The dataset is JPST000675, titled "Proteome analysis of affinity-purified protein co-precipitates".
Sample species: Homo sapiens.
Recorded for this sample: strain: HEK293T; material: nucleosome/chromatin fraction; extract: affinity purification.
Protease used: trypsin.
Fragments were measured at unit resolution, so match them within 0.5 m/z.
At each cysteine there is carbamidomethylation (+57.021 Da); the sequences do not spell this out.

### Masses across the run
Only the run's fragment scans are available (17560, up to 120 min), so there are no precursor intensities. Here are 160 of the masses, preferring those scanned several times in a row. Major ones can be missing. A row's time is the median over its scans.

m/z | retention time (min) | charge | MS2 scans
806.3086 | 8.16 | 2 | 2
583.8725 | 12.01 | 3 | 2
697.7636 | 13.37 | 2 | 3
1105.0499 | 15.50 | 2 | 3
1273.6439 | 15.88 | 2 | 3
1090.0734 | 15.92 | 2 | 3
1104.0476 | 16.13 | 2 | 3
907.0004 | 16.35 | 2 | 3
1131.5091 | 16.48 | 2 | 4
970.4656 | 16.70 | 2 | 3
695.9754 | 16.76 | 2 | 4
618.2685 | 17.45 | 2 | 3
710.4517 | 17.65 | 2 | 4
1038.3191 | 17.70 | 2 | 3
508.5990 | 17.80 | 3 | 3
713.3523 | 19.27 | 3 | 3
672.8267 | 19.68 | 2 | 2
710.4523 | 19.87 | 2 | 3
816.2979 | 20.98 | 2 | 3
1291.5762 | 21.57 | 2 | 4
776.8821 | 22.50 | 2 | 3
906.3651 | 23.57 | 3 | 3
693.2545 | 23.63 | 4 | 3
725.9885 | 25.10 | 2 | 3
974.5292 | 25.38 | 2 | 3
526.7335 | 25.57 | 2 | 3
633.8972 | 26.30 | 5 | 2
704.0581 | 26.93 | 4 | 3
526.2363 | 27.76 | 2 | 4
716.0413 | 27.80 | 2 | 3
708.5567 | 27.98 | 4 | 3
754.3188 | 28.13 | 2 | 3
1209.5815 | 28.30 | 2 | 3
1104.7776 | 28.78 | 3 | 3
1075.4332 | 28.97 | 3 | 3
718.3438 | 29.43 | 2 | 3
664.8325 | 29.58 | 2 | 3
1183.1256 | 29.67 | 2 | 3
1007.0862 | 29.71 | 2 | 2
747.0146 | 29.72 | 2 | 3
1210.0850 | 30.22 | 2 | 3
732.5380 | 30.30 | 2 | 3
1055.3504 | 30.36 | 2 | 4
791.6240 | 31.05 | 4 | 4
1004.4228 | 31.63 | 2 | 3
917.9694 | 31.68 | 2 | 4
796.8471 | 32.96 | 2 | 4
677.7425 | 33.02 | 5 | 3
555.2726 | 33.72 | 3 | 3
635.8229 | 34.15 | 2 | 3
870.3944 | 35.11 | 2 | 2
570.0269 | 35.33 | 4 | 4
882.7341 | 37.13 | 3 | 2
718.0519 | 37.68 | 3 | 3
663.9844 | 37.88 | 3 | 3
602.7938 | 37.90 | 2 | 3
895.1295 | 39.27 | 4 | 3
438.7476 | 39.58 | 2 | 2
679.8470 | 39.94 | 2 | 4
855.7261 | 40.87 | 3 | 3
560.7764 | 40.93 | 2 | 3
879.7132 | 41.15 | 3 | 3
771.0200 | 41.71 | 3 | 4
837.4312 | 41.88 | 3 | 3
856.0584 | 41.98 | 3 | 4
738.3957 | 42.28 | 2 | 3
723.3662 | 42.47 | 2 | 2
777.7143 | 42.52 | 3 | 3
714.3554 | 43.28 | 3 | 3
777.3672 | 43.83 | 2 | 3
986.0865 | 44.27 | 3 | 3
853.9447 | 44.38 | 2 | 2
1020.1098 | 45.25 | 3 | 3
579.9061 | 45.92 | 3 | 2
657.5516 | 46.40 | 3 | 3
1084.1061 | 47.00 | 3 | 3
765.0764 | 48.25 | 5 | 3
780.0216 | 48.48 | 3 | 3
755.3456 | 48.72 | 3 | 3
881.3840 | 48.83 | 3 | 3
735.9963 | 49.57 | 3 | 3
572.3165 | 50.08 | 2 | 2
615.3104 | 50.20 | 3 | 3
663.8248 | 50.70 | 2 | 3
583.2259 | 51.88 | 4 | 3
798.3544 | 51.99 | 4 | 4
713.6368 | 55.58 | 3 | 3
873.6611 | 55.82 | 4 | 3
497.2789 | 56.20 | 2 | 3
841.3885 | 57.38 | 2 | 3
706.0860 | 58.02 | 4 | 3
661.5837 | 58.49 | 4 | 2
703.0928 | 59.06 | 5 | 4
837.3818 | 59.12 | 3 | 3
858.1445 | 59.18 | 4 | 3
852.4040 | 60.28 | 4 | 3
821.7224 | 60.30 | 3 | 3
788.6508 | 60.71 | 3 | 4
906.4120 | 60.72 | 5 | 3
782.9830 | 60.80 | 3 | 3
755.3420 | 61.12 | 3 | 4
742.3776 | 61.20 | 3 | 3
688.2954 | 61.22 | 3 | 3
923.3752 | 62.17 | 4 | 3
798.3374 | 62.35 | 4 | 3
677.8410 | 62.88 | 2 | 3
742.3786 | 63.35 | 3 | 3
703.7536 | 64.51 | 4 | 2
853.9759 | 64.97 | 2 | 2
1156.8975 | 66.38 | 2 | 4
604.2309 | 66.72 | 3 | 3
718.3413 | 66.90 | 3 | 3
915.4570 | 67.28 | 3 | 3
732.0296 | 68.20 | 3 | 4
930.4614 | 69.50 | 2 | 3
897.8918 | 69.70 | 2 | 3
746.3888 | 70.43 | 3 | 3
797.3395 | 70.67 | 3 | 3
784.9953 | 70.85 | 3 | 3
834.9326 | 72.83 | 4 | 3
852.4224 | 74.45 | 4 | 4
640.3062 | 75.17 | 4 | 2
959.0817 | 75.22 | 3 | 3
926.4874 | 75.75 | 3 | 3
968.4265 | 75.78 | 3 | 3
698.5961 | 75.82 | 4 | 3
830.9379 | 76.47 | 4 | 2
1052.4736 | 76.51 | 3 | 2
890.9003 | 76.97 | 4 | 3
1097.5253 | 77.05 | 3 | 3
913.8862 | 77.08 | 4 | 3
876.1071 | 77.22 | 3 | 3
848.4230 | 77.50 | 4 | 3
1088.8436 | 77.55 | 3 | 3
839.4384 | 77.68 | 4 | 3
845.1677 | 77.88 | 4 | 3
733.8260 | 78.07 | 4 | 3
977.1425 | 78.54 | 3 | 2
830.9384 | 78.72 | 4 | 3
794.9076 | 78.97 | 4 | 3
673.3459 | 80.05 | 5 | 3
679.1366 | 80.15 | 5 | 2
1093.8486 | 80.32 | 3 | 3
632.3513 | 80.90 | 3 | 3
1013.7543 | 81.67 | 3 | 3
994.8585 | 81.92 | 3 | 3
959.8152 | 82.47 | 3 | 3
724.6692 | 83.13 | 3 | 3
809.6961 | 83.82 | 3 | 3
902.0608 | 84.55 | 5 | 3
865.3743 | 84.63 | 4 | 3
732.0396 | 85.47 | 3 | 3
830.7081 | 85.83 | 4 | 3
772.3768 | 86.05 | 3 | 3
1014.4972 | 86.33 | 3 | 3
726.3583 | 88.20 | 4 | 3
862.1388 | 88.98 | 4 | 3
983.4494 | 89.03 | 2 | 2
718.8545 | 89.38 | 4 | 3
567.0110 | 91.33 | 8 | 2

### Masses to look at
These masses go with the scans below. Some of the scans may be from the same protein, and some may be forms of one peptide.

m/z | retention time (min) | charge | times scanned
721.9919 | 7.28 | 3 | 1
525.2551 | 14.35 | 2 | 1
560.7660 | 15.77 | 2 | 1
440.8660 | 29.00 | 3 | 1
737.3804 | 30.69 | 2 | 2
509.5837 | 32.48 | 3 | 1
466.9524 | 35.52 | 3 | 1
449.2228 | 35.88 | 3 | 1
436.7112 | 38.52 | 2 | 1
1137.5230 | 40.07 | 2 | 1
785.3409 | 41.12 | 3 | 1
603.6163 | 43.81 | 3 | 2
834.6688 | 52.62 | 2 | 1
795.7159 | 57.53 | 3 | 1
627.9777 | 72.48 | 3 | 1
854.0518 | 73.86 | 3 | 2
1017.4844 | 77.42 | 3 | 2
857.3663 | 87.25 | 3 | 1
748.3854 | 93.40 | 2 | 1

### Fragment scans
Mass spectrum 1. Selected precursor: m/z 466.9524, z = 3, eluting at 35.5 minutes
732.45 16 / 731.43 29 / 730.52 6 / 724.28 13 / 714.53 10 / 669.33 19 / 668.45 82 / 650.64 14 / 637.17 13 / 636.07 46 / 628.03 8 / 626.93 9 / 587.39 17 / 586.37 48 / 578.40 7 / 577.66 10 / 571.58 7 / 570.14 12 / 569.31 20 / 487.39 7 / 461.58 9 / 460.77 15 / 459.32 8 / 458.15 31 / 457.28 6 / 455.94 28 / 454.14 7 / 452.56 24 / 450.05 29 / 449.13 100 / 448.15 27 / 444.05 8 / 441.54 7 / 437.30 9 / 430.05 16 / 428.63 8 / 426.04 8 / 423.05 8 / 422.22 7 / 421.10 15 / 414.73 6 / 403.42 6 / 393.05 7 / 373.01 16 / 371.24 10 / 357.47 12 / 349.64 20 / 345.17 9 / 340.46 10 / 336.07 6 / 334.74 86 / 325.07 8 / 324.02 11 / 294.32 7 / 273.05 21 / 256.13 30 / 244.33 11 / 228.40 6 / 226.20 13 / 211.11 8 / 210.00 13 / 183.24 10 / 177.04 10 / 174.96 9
Peak identities: 226.20 y2-H2O, 244.33 y2, 334.74 y6++, 345.17 y3, 414.73 b7++, 455.94 y8++, 458.15 y4, 459.32 y4 13C, 571.58 y5, 578.40 b10++, 586.37 y10++, 626.93 b11++ or y11-H2O++, 636.07 y11++, 668.45 y6, 669.33 y6 13C, 731.43 b6, 732.45 b6 13C
Rank 1: KVNFNKPLITPK, almost certain, 98%
Source protein: Protein Jade-1 (JADE1, Q6IE81)

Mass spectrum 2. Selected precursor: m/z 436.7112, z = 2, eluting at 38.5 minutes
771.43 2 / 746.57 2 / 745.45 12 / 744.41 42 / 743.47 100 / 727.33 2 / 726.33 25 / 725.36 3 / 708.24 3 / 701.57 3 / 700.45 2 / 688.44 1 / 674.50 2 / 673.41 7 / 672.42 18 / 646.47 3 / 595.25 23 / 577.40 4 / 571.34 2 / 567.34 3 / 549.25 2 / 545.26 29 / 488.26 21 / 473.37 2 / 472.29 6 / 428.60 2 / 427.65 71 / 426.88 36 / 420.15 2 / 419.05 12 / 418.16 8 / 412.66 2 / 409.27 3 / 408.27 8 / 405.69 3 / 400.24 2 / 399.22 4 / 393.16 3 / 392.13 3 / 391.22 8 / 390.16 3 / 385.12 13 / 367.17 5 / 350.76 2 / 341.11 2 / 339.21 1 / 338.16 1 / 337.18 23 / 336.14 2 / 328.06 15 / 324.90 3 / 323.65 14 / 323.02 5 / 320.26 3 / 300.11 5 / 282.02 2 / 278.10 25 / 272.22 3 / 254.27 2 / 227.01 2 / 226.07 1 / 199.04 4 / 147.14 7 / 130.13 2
Peak identities: 147.14 y1, 199.04 a2, 227.01 b2, 278.10 y2, 300.11 a3, 323.65 y6++, 328.06 b3, 367.17 b4-H2O, 385.12 b4, 391.22 y3, 392.13 y3 13C, 427.65 parent-H2O++, 488.26 y4, 545.26 y5, 595.25 b6, 646.47 y6, 708.24 b7-H2O, 726.33 b7, 727.33 b7 13C
Rank 1: (-17.03)-QDTGPLMK, almost certain, 99%
Source protein: DNA-directed RNA polymerase II subunit RPB1 (POLR2A, P24928)

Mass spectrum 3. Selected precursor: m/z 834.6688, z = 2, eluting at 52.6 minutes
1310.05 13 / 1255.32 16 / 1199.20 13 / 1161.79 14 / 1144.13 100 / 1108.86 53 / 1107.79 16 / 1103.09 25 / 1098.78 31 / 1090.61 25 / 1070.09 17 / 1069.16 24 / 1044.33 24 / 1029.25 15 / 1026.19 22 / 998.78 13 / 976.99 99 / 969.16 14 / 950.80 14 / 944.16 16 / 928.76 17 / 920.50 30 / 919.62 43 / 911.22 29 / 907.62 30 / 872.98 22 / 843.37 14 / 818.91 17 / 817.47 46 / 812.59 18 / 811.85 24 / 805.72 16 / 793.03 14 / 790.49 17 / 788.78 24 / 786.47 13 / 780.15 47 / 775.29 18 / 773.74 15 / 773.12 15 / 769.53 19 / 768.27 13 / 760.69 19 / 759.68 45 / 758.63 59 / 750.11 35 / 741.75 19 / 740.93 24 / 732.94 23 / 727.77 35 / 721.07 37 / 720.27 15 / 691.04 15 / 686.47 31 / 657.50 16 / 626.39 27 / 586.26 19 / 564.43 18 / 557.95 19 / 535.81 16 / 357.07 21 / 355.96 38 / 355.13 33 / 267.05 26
Peak identities: none made
Rank 1: none found

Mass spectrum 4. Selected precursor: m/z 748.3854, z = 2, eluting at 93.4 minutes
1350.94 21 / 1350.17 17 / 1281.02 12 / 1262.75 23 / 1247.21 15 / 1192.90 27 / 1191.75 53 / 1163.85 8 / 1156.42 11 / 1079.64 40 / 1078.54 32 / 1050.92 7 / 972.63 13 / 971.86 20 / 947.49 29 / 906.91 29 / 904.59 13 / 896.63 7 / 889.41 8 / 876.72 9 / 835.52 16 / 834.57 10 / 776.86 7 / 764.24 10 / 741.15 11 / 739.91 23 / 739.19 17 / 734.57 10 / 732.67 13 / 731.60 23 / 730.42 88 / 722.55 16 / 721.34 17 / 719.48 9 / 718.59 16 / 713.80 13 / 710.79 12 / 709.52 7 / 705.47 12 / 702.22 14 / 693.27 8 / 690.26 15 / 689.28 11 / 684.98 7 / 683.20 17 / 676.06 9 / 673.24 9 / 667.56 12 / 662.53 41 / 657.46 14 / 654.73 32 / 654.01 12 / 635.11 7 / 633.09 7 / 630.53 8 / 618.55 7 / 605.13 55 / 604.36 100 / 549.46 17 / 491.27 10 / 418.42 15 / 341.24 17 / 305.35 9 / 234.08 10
Peak identities: 234.08 y2, 305.35 y3, 418.42 y4, 549.46 y5, 604.36 y10++, 662.53 y6, 693.27 a5, 721.34 b5, 834.57 b6, 904.59 y8, 947.49 b7, 1078.54 b8, 1163.85 a9, 1191.75 b9, 1192.90 b9 13C, 1262.75 b10
Rank 1: (+42.01)-MDFREILMIASK, almost certain, 99%
Source protein: Protein SPT2 homolog (SPTY2D1, Q68D10)

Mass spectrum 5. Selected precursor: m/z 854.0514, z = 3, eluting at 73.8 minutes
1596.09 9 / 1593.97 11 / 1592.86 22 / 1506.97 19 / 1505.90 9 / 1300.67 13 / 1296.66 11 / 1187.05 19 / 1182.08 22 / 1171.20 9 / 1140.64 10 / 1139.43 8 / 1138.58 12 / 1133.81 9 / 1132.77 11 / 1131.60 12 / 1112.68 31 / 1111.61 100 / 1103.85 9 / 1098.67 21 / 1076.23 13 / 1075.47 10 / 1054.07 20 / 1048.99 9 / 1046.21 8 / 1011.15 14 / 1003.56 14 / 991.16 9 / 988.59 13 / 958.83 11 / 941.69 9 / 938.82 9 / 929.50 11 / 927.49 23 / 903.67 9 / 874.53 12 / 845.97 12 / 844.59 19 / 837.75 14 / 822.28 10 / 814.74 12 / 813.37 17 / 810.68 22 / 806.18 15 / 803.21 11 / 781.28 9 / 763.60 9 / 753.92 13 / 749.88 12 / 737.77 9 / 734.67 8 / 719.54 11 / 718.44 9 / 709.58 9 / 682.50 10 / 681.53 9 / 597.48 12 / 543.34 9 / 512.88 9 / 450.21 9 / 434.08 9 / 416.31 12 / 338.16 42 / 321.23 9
Peak identities: 321.23 y2-NH3, 338.16 y2, 681.53 y5, 874.53 b15++, 927.49 y7, 1054.07 b18++, 1111.61 b19++, 1131.60 b10, 1132.77 b10 13C, 1300.67 y10
Rank 1: SDQSRLDSELKNMQDMVEDYR picked at isotope +1, about even, 50%
Source protein: Keratin, type II cytoskeletal 1 (KRT1, P04264) (or a close relative), a common contaminant, if the peptide is right

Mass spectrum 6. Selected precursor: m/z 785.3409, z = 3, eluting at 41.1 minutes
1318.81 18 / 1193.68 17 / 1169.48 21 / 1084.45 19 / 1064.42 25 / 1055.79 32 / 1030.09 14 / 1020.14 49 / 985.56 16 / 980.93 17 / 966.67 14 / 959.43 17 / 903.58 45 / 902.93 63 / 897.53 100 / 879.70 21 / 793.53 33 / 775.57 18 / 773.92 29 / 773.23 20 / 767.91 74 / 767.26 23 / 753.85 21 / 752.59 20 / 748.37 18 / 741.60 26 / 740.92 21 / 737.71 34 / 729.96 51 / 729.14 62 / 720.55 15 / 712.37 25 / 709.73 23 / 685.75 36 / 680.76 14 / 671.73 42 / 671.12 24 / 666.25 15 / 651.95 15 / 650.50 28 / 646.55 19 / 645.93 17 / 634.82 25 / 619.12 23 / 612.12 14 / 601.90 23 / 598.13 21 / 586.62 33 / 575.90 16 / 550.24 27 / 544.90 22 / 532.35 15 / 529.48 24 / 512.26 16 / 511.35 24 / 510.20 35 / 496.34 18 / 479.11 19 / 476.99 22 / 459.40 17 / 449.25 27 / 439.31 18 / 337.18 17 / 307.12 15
Peak identities: 529.48 y5, 532.35 b5-H2O or b10-H2O++, 544.90 y10-H3PO4++, 550.24 b5, 685.75 y12++, 729.14 y13++, 775.57 y7-H2O, 793.53 y7, 897.53 b8, 902.93 y16++, 1055.79 b20-H3PO4++ or b19++
Rank 1: YTPTSPSYSPSS(+79.97)PEYTPTSPK, about even, 45%; alternatively YTPTSPSYS(+79.97)PSSPEYTPTSPK, less likely, 30%; alternatively YTPTSPSYSPS(+79.97)SPEYTPTSPK, less likely, 10%
Positional isomers that this scan does not fully resolve.
Source protein: DNA-directed RNA polymerase II subunit RPB1 (POLR2A, P24928)

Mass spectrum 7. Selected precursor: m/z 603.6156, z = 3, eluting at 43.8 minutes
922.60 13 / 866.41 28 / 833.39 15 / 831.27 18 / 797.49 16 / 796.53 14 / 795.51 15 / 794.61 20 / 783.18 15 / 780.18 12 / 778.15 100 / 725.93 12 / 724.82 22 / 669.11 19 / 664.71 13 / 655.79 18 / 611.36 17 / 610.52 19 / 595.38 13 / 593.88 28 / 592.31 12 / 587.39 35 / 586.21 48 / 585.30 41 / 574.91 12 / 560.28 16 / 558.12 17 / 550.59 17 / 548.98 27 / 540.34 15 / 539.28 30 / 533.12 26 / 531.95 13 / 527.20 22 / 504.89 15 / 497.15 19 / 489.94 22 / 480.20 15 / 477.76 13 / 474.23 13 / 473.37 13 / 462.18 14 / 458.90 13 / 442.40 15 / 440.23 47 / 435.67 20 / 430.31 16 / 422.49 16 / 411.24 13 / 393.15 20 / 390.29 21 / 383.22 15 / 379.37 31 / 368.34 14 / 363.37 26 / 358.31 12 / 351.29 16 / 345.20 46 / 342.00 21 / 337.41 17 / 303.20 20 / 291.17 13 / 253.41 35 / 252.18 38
Peak identities: none made
Rank 1: no confident match

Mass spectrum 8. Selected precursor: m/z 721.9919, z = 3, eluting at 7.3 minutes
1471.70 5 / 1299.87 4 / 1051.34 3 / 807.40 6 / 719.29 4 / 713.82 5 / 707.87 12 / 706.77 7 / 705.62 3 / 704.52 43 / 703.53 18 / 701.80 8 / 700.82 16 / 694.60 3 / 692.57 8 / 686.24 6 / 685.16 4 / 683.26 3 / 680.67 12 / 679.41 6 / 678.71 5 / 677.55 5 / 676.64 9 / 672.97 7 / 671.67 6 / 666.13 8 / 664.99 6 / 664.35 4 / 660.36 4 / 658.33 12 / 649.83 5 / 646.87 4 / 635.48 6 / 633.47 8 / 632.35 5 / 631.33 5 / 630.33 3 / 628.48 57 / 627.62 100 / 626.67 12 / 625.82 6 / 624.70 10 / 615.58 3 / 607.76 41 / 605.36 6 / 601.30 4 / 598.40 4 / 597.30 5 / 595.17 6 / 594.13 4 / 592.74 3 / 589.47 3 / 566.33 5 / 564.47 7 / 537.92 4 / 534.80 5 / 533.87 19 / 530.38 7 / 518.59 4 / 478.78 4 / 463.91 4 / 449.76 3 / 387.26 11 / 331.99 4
Peak identities: none made
Rank 1: unassigned

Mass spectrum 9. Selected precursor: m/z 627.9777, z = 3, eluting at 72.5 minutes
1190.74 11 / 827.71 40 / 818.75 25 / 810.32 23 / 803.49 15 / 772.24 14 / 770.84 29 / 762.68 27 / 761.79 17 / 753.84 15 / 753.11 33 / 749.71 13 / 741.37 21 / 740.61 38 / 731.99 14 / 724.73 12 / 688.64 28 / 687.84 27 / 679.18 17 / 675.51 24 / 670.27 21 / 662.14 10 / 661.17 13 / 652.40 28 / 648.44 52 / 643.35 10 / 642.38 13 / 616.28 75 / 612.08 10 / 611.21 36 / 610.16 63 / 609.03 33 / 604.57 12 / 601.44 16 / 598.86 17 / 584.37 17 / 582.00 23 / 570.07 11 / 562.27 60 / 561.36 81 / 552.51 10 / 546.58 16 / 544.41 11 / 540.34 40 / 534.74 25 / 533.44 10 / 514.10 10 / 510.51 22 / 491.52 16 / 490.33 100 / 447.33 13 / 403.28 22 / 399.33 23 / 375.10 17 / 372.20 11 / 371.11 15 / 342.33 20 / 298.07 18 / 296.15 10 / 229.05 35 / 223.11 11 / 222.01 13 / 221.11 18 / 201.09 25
Peak identities: 201.09 a2, 229.05 b2, 342.33 b3, 399.33 b4, 403.28 y3, 490.33 y4, 491.52 y4 13C, 544.41 b5-H2O or y5-NH3, 561.36 y5, 604.57 y12++, 609.03 b12-H2O++, 648.44 y6, 661.17 y13++, 675.51 b6, 740.61 b15++, 770.84 y15++, 827.71 y16++
Rank 1: DLLGYLNGEASTSASIDR, almost certain, 99%
Source protein: Parafibromin (CDC73, Q6P1J9)

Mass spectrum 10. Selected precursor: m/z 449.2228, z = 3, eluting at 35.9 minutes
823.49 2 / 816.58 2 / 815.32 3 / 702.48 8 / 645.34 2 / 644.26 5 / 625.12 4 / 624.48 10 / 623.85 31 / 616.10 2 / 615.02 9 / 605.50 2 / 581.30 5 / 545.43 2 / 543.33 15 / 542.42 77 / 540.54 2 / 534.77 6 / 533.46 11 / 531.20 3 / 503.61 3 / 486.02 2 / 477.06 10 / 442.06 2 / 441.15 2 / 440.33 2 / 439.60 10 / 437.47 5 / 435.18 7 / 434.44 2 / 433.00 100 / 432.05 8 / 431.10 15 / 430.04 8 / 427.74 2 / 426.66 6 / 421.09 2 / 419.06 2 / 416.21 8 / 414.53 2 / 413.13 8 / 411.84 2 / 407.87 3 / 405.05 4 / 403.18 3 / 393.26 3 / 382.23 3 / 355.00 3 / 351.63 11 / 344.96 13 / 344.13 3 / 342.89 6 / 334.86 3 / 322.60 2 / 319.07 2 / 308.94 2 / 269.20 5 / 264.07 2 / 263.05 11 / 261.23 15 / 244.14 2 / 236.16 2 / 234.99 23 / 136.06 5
Peak identities: 136.06 immonium Y, 234.99 a2, 261.23 y2, 263.05 b2, 322.60 b5++, 351.63 y6++, 416.21 y10+++, 435.18 b7++, 477.06 y4 or y8++, 531.20 b4, 542.42 y9++, 615.02 y10-H2O++, 623.85 y10++, 644.26 b5, 645.34 b5 13C, 702.48 y6, 815.32 y7
Rank 1: VYMHLPQTDNK, almost certain, 99%
Source protein: DNA-directed RNA polymerase II subunit RPB1 (POLR2A, P24928)

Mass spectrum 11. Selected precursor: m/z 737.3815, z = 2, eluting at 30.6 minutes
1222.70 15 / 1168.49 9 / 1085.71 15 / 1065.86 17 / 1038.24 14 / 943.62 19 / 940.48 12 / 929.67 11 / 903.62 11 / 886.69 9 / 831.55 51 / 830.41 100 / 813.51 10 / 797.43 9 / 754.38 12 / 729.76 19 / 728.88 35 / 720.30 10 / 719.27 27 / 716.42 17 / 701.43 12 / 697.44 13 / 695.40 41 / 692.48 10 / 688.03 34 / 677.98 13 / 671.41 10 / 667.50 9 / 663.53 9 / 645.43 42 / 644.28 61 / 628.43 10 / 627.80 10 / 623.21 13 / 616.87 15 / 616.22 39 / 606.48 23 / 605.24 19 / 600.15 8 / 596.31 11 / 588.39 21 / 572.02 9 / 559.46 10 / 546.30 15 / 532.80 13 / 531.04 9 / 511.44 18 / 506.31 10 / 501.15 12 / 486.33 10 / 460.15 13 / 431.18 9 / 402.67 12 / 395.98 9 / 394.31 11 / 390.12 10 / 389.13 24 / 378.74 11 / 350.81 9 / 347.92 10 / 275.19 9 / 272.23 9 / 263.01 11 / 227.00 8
Compared with scan 10, this peptide measures about 128.10 Da heavier. The peaks in common include that scan's b2, b4 and b5. Shifted by that mass, divided by the ion's charge: scan 10's y2 to 389.13 (y3 here), y6 to 830.41 (y7 here), y7 to 943.62 (y8 here), y9++ to 606.48 (y10++ here), y10++ to 688.03 (y11++ here).
Peak identities: 263.01 b2, 275.19 y2, 389.13 y3, 394.31 b3, 531.04 b4, 605.24 y5, 606.48 y10++, 616.22 a5, 644.28 b5, 688.03 y11++, 830.41 y7, 831.55 y7 13C, 943.62 y8
Rank 1: VYMHLPQTDNKK, almost certain, 99%
Source protein: DNA-directed RNA polymerase II subunit RPB1 (POLR2A, P24928)

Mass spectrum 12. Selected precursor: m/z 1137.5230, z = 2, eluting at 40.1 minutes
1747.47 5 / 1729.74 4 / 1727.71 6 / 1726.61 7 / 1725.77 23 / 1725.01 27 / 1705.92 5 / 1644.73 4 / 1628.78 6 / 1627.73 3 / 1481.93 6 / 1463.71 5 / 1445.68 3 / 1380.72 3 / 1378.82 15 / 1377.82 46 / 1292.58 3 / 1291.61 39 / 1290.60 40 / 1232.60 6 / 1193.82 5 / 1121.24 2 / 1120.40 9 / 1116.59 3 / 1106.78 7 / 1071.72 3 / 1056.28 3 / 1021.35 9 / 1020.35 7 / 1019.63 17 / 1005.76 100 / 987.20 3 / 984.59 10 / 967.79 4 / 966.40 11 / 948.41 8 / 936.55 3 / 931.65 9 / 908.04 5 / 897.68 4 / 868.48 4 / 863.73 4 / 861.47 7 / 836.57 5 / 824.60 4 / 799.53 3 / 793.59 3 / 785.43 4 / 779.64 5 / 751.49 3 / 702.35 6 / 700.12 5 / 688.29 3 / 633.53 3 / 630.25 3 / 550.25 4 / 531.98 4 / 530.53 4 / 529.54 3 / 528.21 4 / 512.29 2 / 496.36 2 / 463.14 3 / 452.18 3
Peak identities: 529.54 y5, 550.25 b5, 793.59 y7, 948.41 y18-H2O++, 966.40 b9-H2O, 984.59 b9, 1005.76 y19++, 1019.63 y9, 1056.28 y20++, 1106.78 y10, 1193.82 y11, 1290.60 y12, 1291.61 y12 13C, 1377.82 y13, 1378.82 y13 13C, 1463.71 b14-H2O, 1481.93 b14, 1644.73 b15, 1725.01 y16
Rank 1: YTPTSPSYSPSSPEYTPTSPK, almost certain, 99%
Source protein: DNA-directed RNA polymerase II subunit RPB1 (POLR2A, P24928)

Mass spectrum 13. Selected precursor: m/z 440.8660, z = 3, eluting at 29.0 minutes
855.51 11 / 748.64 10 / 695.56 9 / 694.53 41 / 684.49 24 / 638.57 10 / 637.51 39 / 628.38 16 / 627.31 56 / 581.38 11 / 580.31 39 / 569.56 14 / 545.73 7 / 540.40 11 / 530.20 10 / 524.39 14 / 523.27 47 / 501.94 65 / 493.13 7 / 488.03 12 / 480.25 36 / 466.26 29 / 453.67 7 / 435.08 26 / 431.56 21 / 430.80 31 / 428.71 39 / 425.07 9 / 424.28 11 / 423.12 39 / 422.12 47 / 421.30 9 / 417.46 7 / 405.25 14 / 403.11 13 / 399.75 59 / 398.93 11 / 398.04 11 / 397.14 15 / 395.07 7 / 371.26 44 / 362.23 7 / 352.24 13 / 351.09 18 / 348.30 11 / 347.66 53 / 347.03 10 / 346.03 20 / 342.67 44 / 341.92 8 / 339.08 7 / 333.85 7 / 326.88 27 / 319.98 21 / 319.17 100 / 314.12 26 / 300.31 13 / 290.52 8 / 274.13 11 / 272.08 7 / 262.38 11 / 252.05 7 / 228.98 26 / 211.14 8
Peak identities: 252.05 b3, 262.38 y5++ or y2, 314.12 b8++, 319.17 y3, 333.85 b9-H2O++, 342.67 b9++, 347.66 y8++, 362.23 b10-H2O++, 371.26 b10++, 399.75 b11++, 421.30 y9++, 435.08 parent-H2O+++, 466.26 y4, 480.25 b7, 501.94 b13++, 523.27 y5, 524.39 y5 13C, 530.20 b14++, 580.31 y6, 581.38 y6 13C, 627.31 b8, 628.38 b8 13C, 637.51 y7, 638.57 y7 13C, 855.51 b12
Rank 1: HGGGGGGFGGGGFGSR, almost certain, 99%
Source protein: Keratin, type II cytoskeletal 2 epidermal (KRT2, P35908) (or a close relative), a common contaminant

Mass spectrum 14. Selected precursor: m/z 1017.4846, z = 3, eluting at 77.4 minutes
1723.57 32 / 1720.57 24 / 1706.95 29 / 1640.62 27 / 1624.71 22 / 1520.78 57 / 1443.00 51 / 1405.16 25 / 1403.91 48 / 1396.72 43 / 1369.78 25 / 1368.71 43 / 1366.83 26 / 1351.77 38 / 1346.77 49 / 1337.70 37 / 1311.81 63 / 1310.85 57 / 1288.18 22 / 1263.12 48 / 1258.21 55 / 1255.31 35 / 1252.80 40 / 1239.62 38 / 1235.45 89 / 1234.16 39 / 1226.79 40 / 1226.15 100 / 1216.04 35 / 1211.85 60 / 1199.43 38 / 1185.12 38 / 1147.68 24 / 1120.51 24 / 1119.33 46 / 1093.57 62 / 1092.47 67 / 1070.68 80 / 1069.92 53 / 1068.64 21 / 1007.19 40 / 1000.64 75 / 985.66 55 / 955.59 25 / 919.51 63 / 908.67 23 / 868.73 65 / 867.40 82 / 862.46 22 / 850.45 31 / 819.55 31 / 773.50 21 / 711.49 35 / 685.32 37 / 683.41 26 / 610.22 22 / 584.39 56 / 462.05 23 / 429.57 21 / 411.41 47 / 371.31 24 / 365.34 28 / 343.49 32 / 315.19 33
Peak identities: 315.19 y3, 584.39 y6, 683.41 y7, 867.40 y9, 908.67 y17++, 1068.64 y11, 1092.47 b21++, 1234.16 b24++, 1235.45 b13, 1368.71 b27++, 1403.91 b28++ or y27++
Rank 1: VSGVPSSCSSSSLENMLLFNSPSVGPDAPK, highly likely, 90%
Source protein: Protein Jade-1 (JADE1, Q6IE81)

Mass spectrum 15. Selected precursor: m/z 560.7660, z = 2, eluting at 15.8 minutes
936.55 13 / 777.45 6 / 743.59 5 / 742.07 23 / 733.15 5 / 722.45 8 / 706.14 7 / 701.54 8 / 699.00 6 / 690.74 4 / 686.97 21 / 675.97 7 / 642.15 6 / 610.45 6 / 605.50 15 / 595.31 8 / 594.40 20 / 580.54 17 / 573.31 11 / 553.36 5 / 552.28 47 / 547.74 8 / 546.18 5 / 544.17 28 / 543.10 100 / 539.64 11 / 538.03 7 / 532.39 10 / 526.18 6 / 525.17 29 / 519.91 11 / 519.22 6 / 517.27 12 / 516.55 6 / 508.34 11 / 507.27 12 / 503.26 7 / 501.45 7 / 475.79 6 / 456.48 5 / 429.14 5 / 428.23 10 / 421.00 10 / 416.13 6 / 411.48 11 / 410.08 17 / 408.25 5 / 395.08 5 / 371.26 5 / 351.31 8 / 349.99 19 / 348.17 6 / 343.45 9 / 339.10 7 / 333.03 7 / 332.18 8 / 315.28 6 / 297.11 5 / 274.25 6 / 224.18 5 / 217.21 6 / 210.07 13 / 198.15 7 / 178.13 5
Peak identities: none made
Rank 1: no reliable match

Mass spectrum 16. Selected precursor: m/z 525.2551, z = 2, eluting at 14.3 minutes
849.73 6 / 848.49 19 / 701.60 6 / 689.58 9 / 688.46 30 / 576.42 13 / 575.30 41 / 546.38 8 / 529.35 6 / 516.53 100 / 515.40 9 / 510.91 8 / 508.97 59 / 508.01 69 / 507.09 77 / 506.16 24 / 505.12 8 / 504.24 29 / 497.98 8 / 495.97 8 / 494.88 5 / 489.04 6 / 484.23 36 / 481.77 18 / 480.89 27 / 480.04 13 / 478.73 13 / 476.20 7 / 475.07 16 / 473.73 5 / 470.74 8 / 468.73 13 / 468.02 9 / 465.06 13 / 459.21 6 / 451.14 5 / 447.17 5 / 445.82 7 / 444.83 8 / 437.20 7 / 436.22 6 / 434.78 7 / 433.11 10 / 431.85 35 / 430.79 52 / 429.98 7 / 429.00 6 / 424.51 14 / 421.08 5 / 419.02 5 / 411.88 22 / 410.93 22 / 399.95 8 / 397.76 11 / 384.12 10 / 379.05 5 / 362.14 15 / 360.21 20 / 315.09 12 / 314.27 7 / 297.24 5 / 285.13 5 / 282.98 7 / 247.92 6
Peak identities: 314.27 y3-H2O, 362.14 b3, 447.17 a4, 475.07 b4, 476.20 b4 13C, 504.24 y5, 505.12 y5 13C, 516.53 parent-H2O++, 546.38 b5, 575.30 y6, 576.42 y6 13C, 688.46 y7, 689.58 y7 13C, 848.49 y8
Rank 1: NSCLATANAK, almost certain, 99%
Source protein: Zinc finger protein 318 (ZNF318, Q5VUA4)

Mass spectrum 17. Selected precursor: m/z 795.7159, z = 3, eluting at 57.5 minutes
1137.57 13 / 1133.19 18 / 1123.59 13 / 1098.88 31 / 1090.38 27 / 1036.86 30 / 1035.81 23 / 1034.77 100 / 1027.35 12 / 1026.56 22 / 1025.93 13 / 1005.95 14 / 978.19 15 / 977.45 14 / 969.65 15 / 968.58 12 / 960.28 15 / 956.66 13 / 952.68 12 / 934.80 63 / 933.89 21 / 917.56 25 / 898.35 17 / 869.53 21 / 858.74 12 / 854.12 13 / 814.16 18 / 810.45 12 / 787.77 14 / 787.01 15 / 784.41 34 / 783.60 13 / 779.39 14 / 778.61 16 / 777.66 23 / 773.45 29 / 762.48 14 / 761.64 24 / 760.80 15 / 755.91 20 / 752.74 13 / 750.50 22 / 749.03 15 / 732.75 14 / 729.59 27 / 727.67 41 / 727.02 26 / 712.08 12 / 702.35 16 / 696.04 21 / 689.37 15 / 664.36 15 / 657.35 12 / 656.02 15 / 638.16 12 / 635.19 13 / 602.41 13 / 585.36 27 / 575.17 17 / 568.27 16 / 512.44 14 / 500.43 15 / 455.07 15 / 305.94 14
Peak identities: 664.36 y5-NH3, 755.91 y12++, 810.45 y6, 869.53 y14++, 933.89 y15++, 977.45 y16++, 1034.77 y17++, 1098.88 y18++, 1137.57 y9
Rank 1: TSQN(+0.98)SELNNMQDLVEDYKKK, about even, 40%; alternatively TSQNSELNNMQDLVEDYKKK picked at isotope +1, less likely, 30%; alternatively TSQ(+0.98)NSELNNMQDLVEDYKKK, less likely, 20%
Source protein: Keratin, type II cytoskeletal 2 epidermal (KRT2, P35908) (or a close relative), a common contaminant

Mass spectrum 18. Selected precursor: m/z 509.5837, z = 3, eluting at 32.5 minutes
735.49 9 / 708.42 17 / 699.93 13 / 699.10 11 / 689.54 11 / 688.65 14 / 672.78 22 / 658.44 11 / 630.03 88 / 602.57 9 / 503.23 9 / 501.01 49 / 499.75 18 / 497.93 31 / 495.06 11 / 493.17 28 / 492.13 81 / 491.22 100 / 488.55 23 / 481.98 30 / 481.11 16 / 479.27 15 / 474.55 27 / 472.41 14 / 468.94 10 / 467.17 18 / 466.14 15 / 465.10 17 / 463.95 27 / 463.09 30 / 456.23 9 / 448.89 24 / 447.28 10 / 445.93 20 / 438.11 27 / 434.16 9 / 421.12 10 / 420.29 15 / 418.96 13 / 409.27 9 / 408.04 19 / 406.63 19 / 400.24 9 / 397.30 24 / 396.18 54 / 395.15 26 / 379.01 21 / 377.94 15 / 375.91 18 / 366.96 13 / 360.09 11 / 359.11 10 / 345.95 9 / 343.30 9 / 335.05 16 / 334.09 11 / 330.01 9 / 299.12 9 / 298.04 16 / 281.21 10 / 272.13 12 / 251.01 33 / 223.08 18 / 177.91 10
Peak identities: 251.01 b2, 445.93 y4, 448.89 b4 or b8++, 630.03 y6
Rank 1: YSPTSPTYSPTTPK, highly likely, 90%
Source protein: DNA-directed RNA polymerase II subunit RPB1 (POLR2A, P24928)

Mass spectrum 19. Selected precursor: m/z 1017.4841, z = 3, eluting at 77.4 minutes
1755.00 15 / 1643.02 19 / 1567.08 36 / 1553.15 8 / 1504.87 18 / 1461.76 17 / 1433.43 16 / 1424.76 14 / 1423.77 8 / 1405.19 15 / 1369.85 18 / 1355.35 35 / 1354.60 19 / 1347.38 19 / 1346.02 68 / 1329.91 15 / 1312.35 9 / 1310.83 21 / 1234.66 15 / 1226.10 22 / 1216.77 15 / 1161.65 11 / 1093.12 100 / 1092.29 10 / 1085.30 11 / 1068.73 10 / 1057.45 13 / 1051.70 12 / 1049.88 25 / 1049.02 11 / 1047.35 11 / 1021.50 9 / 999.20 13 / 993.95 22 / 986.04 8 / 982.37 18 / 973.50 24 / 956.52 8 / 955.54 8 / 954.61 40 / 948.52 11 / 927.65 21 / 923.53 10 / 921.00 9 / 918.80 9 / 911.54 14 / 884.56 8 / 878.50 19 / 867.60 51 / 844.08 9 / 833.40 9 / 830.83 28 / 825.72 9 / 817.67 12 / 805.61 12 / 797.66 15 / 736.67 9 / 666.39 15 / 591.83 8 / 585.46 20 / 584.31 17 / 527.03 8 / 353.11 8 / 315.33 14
The same precursor as scan 14 and at about the same time. Shared peaks include that scan's y3, y6, y9 and y11.
Peak identities: 315.33 y3, 584.31 y6, 666.39 y7-NH3, 805.61 b16++, 844.08 y16++, 867.60 y9, 918.80 b18++, 948.52 b10, 954.61 y10, 955.54 y10 13C, 1049.02 b20++, 1068.73 y11, 1346.02 y26-H2O++, 1354.60 y26++
Rank 1: VSGVPSSCSSSSLENMLLFNSPSVGPDAPK, highly likely, 90%
Source protein: Protein Jade-1 (JADE1, Q6IE81)

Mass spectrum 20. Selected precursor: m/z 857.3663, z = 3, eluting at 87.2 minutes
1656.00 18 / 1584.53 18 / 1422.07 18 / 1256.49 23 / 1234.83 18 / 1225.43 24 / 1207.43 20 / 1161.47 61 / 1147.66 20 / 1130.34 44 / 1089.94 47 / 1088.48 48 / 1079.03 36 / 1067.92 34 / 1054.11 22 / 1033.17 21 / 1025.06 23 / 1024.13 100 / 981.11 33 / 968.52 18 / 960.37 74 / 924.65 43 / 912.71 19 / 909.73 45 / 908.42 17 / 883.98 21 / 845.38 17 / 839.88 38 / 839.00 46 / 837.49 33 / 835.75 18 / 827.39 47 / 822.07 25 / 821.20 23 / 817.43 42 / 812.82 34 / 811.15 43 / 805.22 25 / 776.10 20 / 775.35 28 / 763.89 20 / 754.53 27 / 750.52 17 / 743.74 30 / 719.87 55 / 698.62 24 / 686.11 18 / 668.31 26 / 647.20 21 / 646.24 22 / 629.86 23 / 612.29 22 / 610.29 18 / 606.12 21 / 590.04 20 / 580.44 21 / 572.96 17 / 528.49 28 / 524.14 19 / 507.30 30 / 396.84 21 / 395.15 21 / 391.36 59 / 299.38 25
Peak identities: 391.36 y3, 395.15 b3, 629.86 y12++, 754.53 b6, 827.39 b15++, 908.42 y17++, 924.65 b17++, 968.52 b8, 1089.94 b20++, 1161.47 y21++
Rank 1: CSFEETVDVLMEAAAHGESDPM(+15.99)K picked at isotope +1, more likely than not, 70%
Source protein: DNA-directed RNA polymerase II subunit RPB1 (POLR2A, P24928), if the peptide is right

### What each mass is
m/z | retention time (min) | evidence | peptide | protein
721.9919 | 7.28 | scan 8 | unknown | -
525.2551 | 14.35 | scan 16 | NSCLATANAK | ZNF318
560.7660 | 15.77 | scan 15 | unknown | -
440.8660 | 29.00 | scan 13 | HGGGGGGFGGGGFGSR | KRT2 (or a close relative), a contaminant
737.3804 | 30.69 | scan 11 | VYMHLPQTDNKK | POLR2A
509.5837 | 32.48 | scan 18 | YSPTSPTYSPTTPK | POLR2A
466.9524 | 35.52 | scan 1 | KVNFNKPLITPK | JADE1
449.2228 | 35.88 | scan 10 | VYMHLPQTDNK | POLR2A
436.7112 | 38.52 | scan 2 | (-17.03)-QDTGPLMK | POLR2A
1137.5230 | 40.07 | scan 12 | YTPTSPSYSPSSPEYTPTSPK | POLR2A
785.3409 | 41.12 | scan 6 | YTPTSPSYSPSS(+79.97)PEYTPTSPK (site uncertain) | POLR2A
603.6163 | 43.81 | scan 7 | unknown | -
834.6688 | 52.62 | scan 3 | unknown | -
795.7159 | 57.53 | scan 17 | TSQN(+0.98)SELNNMQDLVEDYKKK (modification uncertain) | KRT2 (or a close relative), a contaminant
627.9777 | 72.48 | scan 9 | DLLGYLNGEASTSASIDR | CDC73
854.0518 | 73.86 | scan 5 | SDQSRLDSELKNMQDMVEDYR picked at isotope +1 (uncertain) | KRT1 (or a close relative), a contaminant, if the peptide is right
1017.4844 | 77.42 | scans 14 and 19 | VSGVPSSCSSSSLENMLLFNSPSVGPDAPK | JADE1
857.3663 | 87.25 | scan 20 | CSFEETVDVLMEAAAHGESDPM(+15.99)K picked at isotope +1 (uncertain) | POLR2A, if the peptide is right
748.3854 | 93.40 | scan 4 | (+42.01)-MDFREILMIASK | SPTY2D1

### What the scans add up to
- Scans 1, 14 and 19: 2 peptides of Protein Jade-1 (JADE1, Q6IE81). These scans cover residues 459-470 and 539-568 of its 842 residues.
- Scans 2, 6, 10, 11, 12 and 18: 5 peptides of DNA-directed RNA polymerase II subunit RPB1 (POLR2A, P24928). These scans cover residues 1307-1318, 1422-1429, 1839-1859 and 1874-1887 of its 1970 residues. Scan 20 may belong here too.
- Scans 13 and 17: 2 peptides of Keratin, type II cytoskeletal 2 epidermal (KRT2, P35908), a common contaminant. These scans cover residues 46-61 and 248-267 of its 639 residues.